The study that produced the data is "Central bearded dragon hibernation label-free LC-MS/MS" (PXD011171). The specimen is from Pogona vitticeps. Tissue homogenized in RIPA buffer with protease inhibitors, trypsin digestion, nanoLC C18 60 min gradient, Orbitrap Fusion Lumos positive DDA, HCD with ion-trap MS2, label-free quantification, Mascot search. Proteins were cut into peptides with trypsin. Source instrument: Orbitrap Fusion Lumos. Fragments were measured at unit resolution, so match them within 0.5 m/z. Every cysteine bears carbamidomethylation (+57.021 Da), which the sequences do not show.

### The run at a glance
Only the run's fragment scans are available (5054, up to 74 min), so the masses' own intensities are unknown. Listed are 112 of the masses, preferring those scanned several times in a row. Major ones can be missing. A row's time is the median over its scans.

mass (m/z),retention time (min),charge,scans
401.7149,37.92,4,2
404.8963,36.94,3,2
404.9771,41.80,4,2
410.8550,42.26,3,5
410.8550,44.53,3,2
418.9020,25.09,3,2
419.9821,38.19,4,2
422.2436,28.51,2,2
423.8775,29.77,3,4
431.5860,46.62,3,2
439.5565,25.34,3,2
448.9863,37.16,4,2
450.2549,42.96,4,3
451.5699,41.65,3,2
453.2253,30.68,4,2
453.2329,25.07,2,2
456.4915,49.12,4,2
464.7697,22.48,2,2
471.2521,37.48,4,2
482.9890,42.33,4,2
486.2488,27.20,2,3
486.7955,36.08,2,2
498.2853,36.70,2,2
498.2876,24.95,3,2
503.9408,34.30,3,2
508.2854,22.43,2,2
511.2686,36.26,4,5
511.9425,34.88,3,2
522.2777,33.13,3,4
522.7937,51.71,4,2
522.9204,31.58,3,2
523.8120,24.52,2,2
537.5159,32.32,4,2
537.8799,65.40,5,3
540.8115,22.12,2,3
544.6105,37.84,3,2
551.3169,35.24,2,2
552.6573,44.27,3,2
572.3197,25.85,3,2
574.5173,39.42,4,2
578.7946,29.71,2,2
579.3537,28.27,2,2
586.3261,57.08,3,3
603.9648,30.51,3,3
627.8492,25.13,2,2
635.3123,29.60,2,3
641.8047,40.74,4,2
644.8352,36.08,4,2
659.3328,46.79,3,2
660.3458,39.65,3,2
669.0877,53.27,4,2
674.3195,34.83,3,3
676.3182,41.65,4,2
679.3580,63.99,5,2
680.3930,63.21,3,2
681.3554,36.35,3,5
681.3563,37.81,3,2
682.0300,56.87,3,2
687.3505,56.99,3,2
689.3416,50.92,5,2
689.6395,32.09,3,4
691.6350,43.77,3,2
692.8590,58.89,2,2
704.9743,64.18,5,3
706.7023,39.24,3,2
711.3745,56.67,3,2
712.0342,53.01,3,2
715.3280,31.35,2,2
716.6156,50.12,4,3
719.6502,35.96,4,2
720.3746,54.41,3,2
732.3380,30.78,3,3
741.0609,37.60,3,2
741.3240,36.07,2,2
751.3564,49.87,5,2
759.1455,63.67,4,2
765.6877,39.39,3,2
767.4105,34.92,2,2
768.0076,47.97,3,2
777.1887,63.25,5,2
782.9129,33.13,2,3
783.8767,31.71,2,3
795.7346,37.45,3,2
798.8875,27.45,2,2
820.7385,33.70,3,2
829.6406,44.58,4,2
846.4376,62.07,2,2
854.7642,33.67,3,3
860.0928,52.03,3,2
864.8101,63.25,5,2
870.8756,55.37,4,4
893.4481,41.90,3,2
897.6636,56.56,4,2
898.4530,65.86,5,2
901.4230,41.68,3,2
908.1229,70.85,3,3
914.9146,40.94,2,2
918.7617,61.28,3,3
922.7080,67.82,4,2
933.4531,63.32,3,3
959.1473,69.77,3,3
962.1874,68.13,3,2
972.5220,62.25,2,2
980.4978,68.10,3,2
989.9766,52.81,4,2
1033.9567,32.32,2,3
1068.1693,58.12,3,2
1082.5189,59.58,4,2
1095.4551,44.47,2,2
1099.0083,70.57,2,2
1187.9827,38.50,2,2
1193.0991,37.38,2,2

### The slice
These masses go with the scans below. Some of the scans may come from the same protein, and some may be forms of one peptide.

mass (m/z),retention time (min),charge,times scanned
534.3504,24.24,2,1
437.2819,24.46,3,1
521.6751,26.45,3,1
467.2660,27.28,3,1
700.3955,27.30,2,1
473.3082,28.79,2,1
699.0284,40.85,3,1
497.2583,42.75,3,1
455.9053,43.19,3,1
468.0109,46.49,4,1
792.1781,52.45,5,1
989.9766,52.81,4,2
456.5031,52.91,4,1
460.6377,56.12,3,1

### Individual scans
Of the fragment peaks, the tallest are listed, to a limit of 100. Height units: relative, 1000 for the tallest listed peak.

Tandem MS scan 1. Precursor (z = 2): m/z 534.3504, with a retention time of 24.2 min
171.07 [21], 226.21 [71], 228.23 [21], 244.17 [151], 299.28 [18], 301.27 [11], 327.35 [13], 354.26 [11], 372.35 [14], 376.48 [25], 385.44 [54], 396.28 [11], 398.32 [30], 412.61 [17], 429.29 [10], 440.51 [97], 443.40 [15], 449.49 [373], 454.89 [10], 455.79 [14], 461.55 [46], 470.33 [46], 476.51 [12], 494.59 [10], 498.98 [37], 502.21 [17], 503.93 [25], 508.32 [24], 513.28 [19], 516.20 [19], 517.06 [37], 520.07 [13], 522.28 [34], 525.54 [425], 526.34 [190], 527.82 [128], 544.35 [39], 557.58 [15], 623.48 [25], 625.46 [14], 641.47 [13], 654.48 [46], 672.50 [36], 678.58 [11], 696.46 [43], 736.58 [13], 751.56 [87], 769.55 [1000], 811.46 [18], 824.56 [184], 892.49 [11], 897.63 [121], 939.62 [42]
Fragment matches:
m/z 244.17: y2+ +PK
m/z 544.35: y5+ +TAK
m/z 672.50: y6+ +K
m/z 769.55: y7+ +P
m/z 385.44: y7++
m/z 897.63: y8+ +K
m/z 449.49: y8++
m/z 498.98: y9++ +V
m/z 171.07: b2+ +AV
m/z 625.46: b6+
m/z 696.46: b7+ +A
m/z 824.56: b8+ +K
m/z 226.21: y2-H2O+
m/z 654.48: y6-H2O+
m/z 751.56: y7-H2O+
m/z 440.51: y8-H2O++
m/z 525.54: precursor-H2O++
Suggested sequence: AVKPKTAKPK
Confidence in the match: 0.99
Not ruled out: nothing close
Source protein: Histone H1.4 (H1-4, A0A6J0T843)

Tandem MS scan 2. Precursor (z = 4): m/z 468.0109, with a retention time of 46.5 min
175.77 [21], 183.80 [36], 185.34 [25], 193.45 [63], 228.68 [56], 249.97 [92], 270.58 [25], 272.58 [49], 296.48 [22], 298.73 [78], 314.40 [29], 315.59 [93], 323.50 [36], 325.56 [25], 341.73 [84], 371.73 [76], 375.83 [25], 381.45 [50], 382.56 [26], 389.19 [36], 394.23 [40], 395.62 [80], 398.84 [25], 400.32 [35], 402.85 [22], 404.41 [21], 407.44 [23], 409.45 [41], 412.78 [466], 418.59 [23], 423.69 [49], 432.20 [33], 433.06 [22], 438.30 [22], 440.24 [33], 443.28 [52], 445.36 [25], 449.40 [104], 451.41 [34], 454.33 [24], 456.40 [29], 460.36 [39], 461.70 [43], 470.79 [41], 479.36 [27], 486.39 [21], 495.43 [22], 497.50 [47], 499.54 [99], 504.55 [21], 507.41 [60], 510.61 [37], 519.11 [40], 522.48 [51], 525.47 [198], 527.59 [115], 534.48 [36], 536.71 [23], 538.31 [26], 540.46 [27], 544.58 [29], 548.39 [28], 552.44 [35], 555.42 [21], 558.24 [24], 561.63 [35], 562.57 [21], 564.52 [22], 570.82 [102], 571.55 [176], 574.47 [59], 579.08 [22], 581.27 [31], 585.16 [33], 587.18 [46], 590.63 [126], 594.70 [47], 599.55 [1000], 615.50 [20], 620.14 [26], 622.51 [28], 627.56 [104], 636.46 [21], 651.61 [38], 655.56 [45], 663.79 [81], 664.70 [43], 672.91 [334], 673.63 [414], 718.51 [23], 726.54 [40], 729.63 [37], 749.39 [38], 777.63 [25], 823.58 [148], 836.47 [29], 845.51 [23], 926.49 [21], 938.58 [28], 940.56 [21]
Fragment matches:
m/z 499.54: y4+
m/z 627.56: y5+ +K
m/z 823.58: y7+ +PV
m/z 527.59: y9++ +DD
m/z 570.82: y10++ +S
m/z 599.55: y11++ +G
m/z 672.91: y12++ +F
m/z 449.40: y12+++
m/z 525.47: b5+
m/z 590.63: y11-H2O++
Suggested sequence: VQSPIFGSDDPVKKVPR
Confidence in the match: 0.99
Not ruled out: nothing close
Source protein: Secernin-1 (SCRN1, A0A6J0SI37)

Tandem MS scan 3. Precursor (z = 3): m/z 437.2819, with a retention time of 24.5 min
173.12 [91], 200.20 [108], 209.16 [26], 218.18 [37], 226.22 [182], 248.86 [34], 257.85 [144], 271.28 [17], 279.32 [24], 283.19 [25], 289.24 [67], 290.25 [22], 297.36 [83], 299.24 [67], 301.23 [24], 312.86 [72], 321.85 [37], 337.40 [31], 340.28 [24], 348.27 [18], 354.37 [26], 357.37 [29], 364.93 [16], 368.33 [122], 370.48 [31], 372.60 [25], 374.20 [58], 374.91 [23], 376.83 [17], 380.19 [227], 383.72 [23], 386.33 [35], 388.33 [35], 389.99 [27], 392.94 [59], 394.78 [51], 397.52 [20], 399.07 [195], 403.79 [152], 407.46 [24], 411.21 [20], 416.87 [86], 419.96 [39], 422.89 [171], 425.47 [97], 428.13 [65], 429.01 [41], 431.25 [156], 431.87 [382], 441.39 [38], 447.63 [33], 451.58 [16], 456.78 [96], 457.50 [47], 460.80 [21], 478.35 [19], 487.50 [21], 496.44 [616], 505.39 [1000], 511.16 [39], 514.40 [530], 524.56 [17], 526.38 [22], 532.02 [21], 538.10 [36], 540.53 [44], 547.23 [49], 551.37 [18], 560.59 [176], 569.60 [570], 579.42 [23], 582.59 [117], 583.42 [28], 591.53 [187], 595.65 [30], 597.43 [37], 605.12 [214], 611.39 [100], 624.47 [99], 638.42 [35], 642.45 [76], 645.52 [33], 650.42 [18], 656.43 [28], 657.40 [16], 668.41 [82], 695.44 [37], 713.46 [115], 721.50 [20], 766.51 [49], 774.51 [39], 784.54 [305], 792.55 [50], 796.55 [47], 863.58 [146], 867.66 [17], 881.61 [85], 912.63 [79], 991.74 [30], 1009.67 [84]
Fragment matches:
m/z 218.18: y2+ +AK
m/z 289.24: y3+ +A
m/z 514.40: y5+ +PK
m/z 257.85: y5++
m/z 642.45: y6+ +K
m/z 321.85: y6++
m/z 713.46: y7+ +A
m/z 357.37: y7++
m/z 784.54: y8+ +A
m/z 392.94: y8++
m/z 912.63: y9+ +K
m/z 456.78: y9++
m/z 1009.67: y10+ +P
m/z 505.39: y10++
m/z 569.60: y11++ +K
m/z 605.12: y12++ +A
m/z 403.79: y12+++
m/z 173.12: b2+ +TA
m/z 301.23: b3+ +K
m/z 526.38: b5+ +PK
m/z 597.43: b6+ +A
m/z 668.41: b7+ +A
m/z 796.55: b8+ +K
m/z 399.07: b8++
m/z 582.59: b12++
m/z 496.44: y5-H2O+
m/z 283.19: b3-H2O+
m/z 380.19: b4-H2O+ or y11+++
Suggested sequence: TAKPKAAKPKAAK
Confidence in the match: 0.99
Not ruled out: nothing close
Source protein: Histone H1.4 (H1-4, A0A6J0T843)

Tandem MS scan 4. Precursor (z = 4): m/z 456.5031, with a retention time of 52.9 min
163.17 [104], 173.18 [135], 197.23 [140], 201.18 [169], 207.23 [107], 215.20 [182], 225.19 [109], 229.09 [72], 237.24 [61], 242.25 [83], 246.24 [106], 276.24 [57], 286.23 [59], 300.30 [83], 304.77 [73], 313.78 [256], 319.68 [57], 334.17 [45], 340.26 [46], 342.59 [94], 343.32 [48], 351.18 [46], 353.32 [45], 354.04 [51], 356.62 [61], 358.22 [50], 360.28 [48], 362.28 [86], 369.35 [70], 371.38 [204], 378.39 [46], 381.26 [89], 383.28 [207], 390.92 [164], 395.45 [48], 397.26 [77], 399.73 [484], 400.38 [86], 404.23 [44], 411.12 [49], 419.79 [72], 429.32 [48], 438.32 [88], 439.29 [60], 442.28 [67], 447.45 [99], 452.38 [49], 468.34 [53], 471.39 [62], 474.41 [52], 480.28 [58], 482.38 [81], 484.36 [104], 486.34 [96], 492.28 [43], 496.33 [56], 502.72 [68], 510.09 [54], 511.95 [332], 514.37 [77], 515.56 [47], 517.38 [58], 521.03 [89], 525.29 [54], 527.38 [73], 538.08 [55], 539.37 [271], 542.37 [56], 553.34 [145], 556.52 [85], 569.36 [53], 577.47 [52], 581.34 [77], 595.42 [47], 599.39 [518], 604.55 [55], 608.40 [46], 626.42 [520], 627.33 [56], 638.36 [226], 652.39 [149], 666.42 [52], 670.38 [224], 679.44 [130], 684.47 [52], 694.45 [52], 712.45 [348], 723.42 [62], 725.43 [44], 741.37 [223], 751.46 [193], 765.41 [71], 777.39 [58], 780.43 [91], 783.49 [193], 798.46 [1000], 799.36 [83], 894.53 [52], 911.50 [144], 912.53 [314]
Fragment matches:
m/z 246.24: y2+ +VK
m/z 383.28: y3+ +H
m/z 482.38: y4+ +V
m/z 539.37: y5+ +G
m/z 626.42: y6+ +S
m/z 313.78: y6++
m/z 741.37: y7+ +D
m/z 798.46: y8+ +G
m/z 399.73: y8++
m/z 911.50: y9+ +L
m/z 521.03: y10++ +E
m/z 556.52: y11++ +A
m/z 670.38: y13++ +DL
m/z 242.25: b2+ +LK
m/z 484.36: b4+ +EI
m/z 300.30: b5++ +D
m/z 712.45: b6+ +L
m/z 783.49: b7+ +A
m/z 912.53: b8+ +E
m/z 608.40: y6-H2O+
m/z 723.42: y7-H2O+
m/z 390.92: y8-H2O++
m/z 511.95: y10-H2O++
m/z 225.19: b2-NH3+
m/z 581.34: b5-H2O+
m/z 694.45: b6-H2O+
m/z 447.45: y9-H2O++ or y13+++
m/z 599.39: b5+ or b11++
m/z 780.43: b15-H2O++ or y8-H2O+
m/z 627.33: y6+ M+1
m/z 799.36: y8+ M+1
Suggested sequence: LKEIDLAELGDSGVHVK
Confidence in the match: 0.99
Not ruled out: nothing close
Source protein: Enoyl-[acyl-carrier-protein] reductase, mitochondrial (MECR, A0ABM5ES10)

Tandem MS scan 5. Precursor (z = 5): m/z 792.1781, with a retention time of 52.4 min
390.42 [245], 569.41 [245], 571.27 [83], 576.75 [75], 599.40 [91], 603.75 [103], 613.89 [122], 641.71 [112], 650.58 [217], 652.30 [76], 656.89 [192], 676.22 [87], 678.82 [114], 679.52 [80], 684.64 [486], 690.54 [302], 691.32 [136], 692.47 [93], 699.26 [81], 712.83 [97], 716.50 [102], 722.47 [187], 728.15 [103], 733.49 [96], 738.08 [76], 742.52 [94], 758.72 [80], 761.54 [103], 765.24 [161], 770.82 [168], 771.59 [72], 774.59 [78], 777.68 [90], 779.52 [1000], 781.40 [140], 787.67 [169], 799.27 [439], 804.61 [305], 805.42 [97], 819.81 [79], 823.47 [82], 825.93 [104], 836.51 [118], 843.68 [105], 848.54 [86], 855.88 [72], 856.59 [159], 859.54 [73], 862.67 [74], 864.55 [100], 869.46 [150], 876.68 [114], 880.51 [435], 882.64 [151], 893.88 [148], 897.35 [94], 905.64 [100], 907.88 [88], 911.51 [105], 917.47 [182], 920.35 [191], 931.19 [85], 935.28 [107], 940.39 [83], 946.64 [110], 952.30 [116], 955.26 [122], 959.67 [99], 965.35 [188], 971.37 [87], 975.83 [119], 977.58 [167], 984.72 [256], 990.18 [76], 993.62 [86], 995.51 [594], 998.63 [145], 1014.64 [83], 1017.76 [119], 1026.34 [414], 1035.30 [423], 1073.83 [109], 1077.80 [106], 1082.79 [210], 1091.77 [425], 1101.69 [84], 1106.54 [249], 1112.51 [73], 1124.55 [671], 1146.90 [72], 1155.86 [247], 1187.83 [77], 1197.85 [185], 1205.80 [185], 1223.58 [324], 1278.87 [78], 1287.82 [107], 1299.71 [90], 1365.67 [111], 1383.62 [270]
Fragment matches:
m/z 569.41: y4+
m/z 779.52: y6+ +PI
m/z 390.42: y6++
m/z 880.51: y7+ +T
m/z 995.51: y8+ +D
m/z 1124.55: y9+ +E
m/z 1223.58: y10+ +V
m/z 1383.62: y11+ +C
m/z 1299.71: b12+
m/z 650.58: b12++
m/z 742.52: b14++ +PS
m/z 799.27: b15++ +I
m/z 855.88: b16++ +N
m/z 984.72: b18++ +QE
m/z 1035.30: b19++ +T
m/z 690.54: b19+++
m/z 1091.77: b20++ +I
m/z 1155.86: b21++ +Q
m/z 804.61: b22+++ +T
m/z 1287.82: b23++ +Y
m/z 1106.54: y9-H2O+
m/z 836.51: b8-NH3+
m/z 1278.87: b23-H2O++
Suggested sequence: TVHTQKSASCKAPSINQETIQTYCVEDTPICFSR
Confidence in the match: 0.99
Not ruled out: nothing close
Source protein: Adenomatous polyposis coli protein (APC, A0A6J0SLG9)

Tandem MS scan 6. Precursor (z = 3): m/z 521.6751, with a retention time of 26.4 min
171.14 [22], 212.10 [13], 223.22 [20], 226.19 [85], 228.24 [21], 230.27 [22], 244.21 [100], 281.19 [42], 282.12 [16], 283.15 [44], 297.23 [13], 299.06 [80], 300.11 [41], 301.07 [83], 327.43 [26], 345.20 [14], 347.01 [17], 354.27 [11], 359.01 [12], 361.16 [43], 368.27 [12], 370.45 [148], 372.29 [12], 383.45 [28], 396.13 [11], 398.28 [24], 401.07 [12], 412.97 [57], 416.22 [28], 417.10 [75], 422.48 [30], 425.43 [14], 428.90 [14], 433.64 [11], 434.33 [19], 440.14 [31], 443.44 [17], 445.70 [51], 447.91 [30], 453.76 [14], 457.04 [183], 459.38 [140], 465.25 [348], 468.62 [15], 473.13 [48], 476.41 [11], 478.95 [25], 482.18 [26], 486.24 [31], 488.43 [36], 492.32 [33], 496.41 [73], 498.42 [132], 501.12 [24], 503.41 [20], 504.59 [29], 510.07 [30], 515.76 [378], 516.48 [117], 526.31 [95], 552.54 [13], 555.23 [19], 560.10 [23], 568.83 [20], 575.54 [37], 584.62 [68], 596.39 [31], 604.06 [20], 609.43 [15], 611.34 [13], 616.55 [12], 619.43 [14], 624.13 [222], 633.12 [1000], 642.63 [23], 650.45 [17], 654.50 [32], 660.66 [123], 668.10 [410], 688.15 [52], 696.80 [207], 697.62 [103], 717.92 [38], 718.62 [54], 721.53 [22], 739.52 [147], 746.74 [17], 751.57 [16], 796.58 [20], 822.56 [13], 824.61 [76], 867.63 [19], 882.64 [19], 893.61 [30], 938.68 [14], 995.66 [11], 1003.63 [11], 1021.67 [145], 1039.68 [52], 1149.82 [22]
Relative to scan 1, this peptide measures about 495.32 Da heavier. The peaks in common include scan 1's b2+, b8+ and y2+. Moved by the same mass, divided by the ion's charge: that scan's y5+ to 1039.68 (y10+ here), y7++ to 633.12 (y12++ here), y8++ to 696.80 (y13++ here).
Fragment matches:
m/z 244.21: y2+ +PK
m/z 739.52: y7+
m/z 370.45: y7++
m/z 1039.68: y10+ +TAK
m/z 584.62: y11++ +K
m/z 633.12: y12++ +P
m/z 696.80: y13++ +K
m/z 465.25: y13+++
m/z 498.42: y14+++ +V
m/z 171.14: b2+ +AV
m/z 824.61: b8+
m/z 412.97: b8++
m/z 596.39: b12++
m/z 660.66: b13++ +K
m/z 226.19: y2-H2O+
m/z 1021.67: y10-H2O+
m/z 1149.82: y11-H2O+
m/z 624.13: y12-H2O++
m/z 281.19: b3-H2O+
m/z 516.48: b10-H2O++
m/z 515.76: precursor-H2O+++
Suggested sequence: AVKPKTAKPKAAKPK
Confidence in the match: 0.99
Not ruled out: nothing close
Source protein: Histone H1.4 (H1-4, A0A6J0T843)

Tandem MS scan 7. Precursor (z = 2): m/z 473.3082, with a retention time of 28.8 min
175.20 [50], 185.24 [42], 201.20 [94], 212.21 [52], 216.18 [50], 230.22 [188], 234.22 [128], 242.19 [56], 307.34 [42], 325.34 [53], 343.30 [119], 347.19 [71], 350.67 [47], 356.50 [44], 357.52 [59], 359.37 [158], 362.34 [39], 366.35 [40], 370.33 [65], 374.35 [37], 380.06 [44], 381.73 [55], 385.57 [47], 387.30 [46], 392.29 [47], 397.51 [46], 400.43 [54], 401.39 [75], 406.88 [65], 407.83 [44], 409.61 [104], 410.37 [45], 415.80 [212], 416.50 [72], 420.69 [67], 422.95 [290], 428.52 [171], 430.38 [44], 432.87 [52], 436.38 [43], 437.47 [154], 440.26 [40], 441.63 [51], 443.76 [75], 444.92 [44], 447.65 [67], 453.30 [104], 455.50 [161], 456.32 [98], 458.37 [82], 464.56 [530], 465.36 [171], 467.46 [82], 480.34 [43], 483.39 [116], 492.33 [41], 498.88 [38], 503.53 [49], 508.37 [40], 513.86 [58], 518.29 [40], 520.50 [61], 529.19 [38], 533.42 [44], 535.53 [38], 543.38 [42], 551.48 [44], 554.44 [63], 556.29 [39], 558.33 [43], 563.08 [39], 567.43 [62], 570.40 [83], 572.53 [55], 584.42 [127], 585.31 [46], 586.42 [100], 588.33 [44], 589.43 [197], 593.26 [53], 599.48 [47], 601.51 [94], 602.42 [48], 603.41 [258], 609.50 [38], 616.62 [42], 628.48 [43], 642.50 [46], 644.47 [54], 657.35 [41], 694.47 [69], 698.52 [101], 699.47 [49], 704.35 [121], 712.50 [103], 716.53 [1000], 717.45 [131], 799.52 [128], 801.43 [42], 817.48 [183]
Fragment matches:
m/z 234.22: y2+ +SK
m/z 347.19: y3+ +L
m/z 603.41: y5+ +QK
m/z 716.53: y6+ +I
m/z 422.95: y7++ +K
m/z 230.22: b2+ +TK
m/z 343.30: b3+ +I
m/z 599.48: b5+ +QK
m/z 712.50: b6+ +L
m/z 799.52: b7+ +S
m/z 216.18: y2-H2O+
m/z 458.37: y4-NH3+
m/z 586.42: y5-NH3+
m/z 698.52: y6-H2O+
m/z 212.21: b2-H2O+
m/z 325.34: b3-H2O+
m/z 453.30: b4-H2O+
m/z 694.47: b6-H2O+
m/z 464.56: precursor-H2O++
m/z 717.45: y6+ M+1
Suggested sequence: TKIQKLSK
Confidence in the match: 0.80
Not ruled out: nothing close
Source protein: Oligomycin sensitivity conferral protein (ATP5PO, A0ABM5FXS5), if the peptide is right

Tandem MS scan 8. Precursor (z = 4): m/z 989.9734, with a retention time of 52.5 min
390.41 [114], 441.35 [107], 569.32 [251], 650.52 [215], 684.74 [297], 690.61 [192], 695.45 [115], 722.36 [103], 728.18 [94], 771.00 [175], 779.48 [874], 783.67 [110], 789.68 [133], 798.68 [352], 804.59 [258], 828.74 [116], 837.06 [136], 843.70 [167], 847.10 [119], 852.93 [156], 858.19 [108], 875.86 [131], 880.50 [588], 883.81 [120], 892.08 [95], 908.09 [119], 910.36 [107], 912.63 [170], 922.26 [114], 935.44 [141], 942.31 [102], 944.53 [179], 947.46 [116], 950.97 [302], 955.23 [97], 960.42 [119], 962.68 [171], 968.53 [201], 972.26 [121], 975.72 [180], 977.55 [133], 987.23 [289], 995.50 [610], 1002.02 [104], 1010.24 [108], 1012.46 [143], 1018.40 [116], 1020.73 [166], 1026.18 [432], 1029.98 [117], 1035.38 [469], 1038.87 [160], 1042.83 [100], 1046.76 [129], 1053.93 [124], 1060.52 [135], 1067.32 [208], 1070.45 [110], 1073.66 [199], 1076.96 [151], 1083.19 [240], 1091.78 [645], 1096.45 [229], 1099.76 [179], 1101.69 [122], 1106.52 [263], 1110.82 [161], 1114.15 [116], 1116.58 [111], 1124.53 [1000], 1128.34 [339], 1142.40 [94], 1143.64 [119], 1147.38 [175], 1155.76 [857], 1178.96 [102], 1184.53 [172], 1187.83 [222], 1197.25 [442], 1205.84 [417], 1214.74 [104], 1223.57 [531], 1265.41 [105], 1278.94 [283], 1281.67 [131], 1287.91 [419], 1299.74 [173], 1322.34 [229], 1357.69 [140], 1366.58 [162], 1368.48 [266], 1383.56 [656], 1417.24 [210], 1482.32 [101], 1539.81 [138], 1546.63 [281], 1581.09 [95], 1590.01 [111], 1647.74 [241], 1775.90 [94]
Same neutral mass as scan 5, at another charge and at about the same time. The peaks in common include that scan's y4+, y6+, y6++, y7+, y8+, y9+, y10+ and y11+.
Fragment matches:
m/z 569.32: y4+
m/z 779.48: y6+ +PI
m/z 390.41: y6++
m/z 880.50: y7+ +T
m/z 995.50: y8+ +D
m/z 1124.53: y9+ +E
m/z 1223.57: y10+ +V
m/z 1383.56: y11+ +C
m/z 1546.63: y12+ +Y
m/z 1647.74: y13+ +T
m/z 1775.90: y14+ +Q
m/z 695.45: b6+
m/z 1299.74: b12+
m/z 650.52: b12++
m/z 1035.38: b19++
m/z 1091.78: b20++ +I
m/z 1155.76: b21++ +Q
m/z 1205.84: b22++ +T
m/z 1287.91: b23++ +Y
m/z 1417.24: b25++ +CV
m/z 1590.01: b28++ +EDT
m/z 1106.52: y9-H2O+
m/z 1366.58: y11-NH3+
m/z 1026.18: b19-H2O++
m/z 1197.25: b22-H2O++
Suggested sequence: TVHTQKSASCKAPSINQETIQTYCVEDTPICFSR
Confidence in the match: 0.90
Not ruled out: nothing close
Source protein: Adenomatous polyposis coli protein (APC, A0A6J0SLG9)

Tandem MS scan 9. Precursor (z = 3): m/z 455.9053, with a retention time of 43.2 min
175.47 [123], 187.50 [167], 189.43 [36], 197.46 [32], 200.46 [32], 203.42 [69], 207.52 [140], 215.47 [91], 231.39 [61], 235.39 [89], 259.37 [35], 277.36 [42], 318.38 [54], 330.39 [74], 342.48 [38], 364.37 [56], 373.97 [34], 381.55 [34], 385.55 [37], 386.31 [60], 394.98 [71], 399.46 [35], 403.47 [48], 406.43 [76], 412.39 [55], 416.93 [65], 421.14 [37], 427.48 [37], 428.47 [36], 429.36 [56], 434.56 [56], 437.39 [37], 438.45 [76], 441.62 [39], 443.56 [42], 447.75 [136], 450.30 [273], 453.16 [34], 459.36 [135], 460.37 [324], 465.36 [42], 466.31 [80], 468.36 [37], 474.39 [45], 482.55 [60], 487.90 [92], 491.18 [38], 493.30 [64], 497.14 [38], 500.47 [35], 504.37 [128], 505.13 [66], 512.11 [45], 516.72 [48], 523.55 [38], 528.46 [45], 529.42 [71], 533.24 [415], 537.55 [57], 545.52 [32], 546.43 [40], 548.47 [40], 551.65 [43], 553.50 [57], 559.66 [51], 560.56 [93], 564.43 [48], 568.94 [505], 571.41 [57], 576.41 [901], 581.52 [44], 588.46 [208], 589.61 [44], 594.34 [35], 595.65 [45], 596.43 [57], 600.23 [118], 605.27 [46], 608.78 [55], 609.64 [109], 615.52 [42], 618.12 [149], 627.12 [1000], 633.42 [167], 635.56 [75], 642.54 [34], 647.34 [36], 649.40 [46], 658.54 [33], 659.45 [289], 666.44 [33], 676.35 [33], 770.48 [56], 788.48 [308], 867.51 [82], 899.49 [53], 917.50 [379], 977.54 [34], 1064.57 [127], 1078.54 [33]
Fragment matches:
m/z 460.37: y4+
m/z 588.46: y5+ +K
m/z 659.45: y6+ +A
m/z 788.48: y7+ +E
m/z 917.50: y8+ +E
m/z 459.36: y8++
m/z 1064.57: y9+ +F
m/z 533.24: y9++
m/z 576.41: y10++ +S
m/z 627.12: y11++ +T
m/z 571.41: y5-NH3+
m/z 618.12: y11-H2O++
m/z 589.61: y5+ M+1
Suggested sequence: ITSFEEAKGLDR
Confidence in the match: 0.99
Not ruled out: nothing close
Source protein: Serine/threonine-protein phosphatase (PPP3CA, A0A6J0USC7)

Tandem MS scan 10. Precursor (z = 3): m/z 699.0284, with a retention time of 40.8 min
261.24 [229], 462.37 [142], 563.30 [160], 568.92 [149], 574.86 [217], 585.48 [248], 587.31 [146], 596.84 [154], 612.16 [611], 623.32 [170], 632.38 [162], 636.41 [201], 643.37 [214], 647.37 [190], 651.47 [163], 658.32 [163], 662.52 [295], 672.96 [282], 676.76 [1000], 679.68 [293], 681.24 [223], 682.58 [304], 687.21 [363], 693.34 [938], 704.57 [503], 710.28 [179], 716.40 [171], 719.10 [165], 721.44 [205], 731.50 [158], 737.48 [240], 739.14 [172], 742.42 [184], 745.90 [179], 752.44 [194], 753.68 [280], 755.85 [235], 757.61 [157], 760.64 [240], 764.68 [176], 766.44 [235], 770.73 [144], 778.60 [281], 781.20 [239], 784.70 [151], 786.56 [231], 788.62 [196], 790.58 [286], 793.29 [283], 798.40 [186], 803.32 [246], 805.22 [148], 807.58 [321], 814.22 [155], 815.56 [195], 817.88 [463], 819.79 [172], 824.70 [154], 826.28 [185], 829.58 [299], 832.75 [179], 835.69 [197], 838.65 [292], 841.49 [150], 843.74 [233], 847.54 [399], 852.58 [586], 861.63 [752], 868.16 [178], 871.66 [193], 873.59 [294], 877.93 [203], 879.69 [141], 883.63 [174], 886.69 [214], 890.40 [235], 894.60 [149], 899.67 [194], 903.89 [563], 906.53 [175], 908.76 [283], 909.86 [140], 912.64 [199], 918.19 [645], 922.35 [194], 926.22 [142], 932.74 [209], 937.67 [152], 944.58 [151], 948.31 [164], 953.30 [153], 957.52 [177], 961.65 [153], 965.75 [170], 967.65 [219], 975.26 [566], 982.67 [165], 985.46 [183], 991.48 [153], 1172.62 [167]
Fragment matches:
m/z 261.24: y2+ +NK
m/z 873.59: y8+
m/z 1172.62: y11+ +PSD
m/z 636.41: y12++ +V
m/z 807.58: y15++ +RDA
m/z 982.67: y18++ +PPR
m/z 462.37: b8++
m/z 612.16: b11++ +PSD
m/z 647.37: b12++ +A
m/z 704.57: b13++ +N
m/z 817.88: b15++ +LN
m/z 861.63: b16++ +S
m/z 918.19: b17++ +I
m/z 975.26: b18++ +N
m/z 852.58: b16-H2O++
m/z 693.34: precursor-H2O+++
Suggested sequence: MPPRRDAVPSDANLNSINK
Confidence in the match: 0.99
Not ruled out: nothing close
Source protein: Serine/threonine-protein phosphatase (PPP3CA, A0A6J0USC7)

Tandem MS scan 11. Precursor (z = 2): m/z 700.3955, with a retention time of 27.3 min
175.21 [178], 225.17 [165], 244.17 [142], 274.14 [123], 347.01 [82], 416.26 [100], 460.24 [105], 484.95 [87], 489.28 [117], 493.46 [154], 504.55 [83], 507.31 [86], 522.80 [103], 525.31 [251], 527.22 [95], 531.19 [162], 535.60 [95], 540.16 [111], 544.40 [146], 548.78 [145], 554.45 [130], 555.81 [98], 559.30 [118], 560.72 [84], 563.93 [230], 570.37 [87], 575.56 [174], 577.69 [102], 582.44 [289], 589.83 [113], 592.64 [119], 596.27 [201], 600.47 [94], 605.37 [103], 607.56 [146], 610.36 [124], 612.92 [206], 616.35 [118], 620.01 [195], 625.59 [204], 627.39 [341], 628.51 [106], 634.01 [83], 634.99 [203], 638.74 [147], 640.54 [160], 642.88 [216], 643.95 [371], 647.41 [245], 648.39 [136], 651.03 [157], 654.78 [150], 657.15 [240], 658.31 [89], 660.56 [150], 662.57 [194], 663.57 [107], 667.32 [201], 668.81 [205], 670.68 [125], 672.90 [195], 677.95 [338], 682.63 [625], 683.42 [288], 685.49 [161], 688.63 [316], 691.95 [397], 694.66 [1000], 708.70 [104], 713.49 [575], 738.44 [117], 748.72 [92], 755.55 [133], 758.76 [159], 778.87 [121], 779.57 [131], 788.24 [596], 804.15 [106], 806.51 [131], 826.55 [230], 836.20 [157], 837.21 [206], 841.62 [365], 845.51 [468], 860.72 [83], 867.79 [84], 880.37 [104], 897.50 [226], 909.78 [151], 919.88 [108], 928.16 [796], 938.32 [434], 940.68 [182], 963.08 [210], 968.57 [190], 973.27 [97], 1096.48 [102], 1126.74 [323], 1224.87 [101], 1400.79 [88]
Fragment matches:
m/z 175.21: y1+ +R
m/z 616.35: y5+
m/z 713.49: y6+ +P
m/z 841.62: y7+ +K
m/z 940.68: y8+ +V
m/z 535.60: y9++ +E
m/z 1126.74: y10+ +G
m/z 563.93: y10++
m/z 643.95: y11++ +C
m/z 274.14: b2+ +LC
m/z 460.24: b4+ +GE
m/z 559.30: b5+ +V
Suggested sequence: LCGEVKPKNKAR
Confidence in the match: 0.99
Not ruled out: nothing close
Source protein: Kinesin-like protein KIF21A isoform X3 (KIF21A, A0ABM5GGF4)

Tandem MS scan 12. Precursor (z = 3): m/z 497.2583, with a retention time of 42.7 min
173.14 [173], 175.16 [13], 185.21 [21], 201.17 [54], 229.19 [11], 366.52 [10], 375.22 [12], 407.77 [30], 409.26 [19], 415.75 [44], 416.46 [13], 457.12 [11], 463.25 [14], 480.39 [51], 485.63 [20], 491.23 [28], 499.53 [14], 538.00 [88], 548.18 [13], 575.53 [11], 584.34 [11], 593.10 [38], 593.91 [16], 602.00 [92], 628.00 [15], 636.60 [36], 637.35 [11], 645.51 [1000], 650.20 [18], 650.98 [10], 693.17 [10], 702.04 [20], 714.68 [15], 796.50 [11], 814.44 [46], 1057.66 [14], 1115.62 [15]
Fragment matches: no ion series assigned
Suggested sequence: unknown

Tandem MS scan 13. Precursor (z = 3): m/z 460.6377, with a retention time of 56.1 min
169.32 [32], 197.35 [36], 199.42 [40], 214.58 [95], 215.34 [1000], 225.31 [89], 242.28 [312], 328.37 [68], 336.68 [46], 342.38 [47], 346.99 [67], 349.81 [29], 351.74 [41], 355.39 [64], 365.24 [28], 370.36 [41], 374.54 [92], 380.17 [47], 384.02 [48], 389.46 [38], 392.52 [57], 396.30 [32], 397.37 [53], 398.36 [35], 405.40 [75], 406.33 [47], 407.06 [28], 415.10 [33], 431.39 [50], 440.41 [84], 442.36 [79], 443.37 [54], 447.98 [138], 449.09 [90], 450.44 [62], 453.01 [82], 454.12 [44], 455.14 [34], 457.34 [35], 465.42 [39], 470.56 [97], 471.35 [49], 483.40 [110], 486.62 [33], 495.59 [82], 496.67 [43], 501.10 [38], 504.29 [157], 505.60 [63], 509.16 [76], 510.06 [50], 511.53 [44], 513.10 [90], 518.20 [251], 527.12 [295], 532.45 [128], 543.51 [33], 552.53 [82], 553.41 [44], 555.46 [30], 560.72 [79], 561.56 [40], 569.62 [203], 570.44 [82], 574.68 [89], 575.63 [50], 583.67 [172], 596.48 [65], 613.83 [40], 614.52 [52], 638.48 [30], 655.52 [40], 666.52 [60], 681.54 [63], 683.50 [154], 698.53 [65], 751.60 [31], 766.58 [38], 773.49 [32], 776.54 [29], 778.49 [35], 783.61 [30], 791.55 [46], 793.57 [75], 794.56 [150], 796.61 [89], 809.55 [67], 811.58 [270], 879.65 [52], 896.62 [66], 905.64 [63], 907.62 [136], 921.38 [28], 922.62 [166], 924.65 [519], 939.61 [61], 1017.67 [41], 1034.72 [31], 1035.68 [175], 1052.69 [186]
Fragment matches:
m/z 215.34: y2+ +PV
m/z 328.37: y3+ +L
m/z 569.62: y5+ +IQ
m/z 370.36: b3+ +IQK
m/z 483.40: b4+ +L
m/z 698.53: b6+ +SK
m/z 811.58: b7+ +I
m/z 924.65: b8+ +I
m/z 1052.69: b9+ +Q
m/z 527.12: b9++
m/z 583.67: b10++ +L
m/z 440.41: y8-H2O++
m/z 225.31: b2-NH3+
m/z 574.68: b10-H2O++
m/z 242.28: b2+ or b4++
m/z 552.53: b5-H2O+ or y5-NH3+
Suggested sequence: IQKLSKIIQLPV
Confidence in the match: 0.98
Not ruled out: nothing close
Source protein: Oligomycin sensitivity conferral protein (ATP5PO, A0ABM5FXS5)

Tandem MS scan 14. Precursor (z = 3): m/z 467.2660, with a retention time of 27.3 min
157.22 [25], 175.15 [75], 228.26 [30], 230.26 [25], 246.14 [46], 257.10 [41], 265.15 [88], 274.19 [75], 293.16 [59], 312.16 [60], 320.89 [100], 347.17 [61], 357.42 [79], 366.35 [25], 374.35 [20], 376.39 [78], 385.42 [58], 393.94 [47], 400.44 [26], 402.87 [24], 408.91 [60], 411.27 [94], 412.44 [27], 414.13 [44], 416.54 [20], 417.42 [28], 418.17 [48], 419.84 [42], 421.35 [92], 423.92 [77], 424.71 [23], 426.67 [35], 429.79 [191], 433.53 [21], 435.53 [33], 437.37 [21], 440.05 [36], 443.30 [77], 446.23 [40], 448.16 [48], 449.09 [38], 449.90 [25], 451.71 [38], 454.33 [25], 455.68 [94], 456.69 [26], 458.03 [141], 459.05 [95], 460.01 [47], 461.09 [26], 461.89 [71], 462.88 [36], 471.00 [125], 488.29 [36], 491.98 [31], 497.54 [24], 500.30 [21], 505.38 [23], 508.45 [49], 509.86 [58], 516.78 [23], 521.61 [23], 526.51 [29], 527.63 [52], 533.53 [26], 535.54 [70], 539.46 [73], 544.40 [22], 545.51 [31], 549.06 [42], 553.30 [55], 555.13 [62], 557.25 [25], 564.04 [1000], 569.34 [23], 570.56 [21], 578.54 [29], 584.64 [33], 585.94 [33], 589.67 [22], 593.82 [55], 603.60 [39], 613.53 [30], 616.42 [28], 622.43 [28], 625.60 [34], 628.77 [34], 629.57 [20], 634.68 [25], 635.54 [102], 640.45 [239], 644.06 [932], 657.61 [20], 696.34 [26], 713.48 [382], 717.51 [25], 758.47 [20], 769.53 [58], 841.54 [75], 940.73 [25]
The same neutral mass as scan 11, in a different charge state and at about the same time. The peaks in common include scan 11's b2+, y1+, y5+, y6+, y7+, y8+, y10++ and y11++.
Fragment matches:
m/z 175.15: y1+ +R
m/z 374.35: y3+ +KA
m/z 488.29: y4+ +N
m/z 616.42: y5+ +K
m/z 713.48: y6+ +P
m/z 841.54: y7+ +K
m/z 421.35: y7++
m/z 940.73: y8+ +V
m/z 471.00: y8++
m/z 564.04: y10++ +GE
m/z 644.06: y11++ +C
m/z 429.79: y11+++
m/z 274.19: b2+ +LC
Suggested sequence: LCGEVKPKNKAR
Confidence in the match: 0.99
Not ruled out: nothing close
Source protein: Kinesin-like protein KIF21A isoform X3 (KIF21A, A0ABM5GGF4)

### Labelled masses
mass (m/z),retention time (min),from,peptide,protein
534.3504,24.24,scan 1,AVKPKTAKPK,H1-4
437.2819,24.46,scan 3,TAKPKAAKPKAAK,H1-4
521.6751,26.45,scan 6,AVKPKTAKPKAAKPK,H1-4
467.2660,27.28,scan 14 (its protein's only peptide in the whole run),LCGEVKPKNKAR,KIF21A (rests on one peptide)
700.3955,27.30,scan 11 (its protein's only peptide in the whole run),LCGEVKPKNKAR,KIF21A (rests on one peptide)
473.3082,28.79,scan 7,TKIQKLSK (uncertain),"ATP5PO, if the peptide is right"
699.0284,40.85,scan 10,MPPRRDAVPSDANLNSINK,PPP3CA
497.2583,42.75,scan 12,unknown,-
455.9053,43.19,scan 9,ITSFEEAKGLDR,PPP3CA
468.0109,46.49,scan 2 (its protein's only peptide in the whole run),VQSPIFGSDDPVKKVPR,SCRN1 (rests on one peptide)
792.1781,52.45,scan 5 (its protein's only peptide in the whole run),TVHTQKSASCKAPSINQETIQTYCVEDTPICFSR,APC (rests on one peptide)
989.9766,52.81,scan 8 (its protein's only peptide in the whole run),TVHTQKSASCKAPSINQETIQTYCVEDTPICFSR,APC (rests on one peptide)
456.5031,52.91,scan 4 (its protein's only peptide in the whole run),LKEIDLAELGDSGVHVK,MECR (rests on one peptide)
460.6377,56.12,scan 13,IQKLSKIIQLPV,ATP5PO

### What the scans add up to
- Scans 1, 3 and 6: 3 peptides of Histone H1.4 (H1-4, A0A6J0T843). These scans cover residues 189-206 of its 215 residues.
- Scans 9 and 10: 2 peptides of Serine/threonine-protein phosphatase (PPP3CA, A0A6J0USC7). These scans cover residues 467-478 and 483-501 of its 521 residues.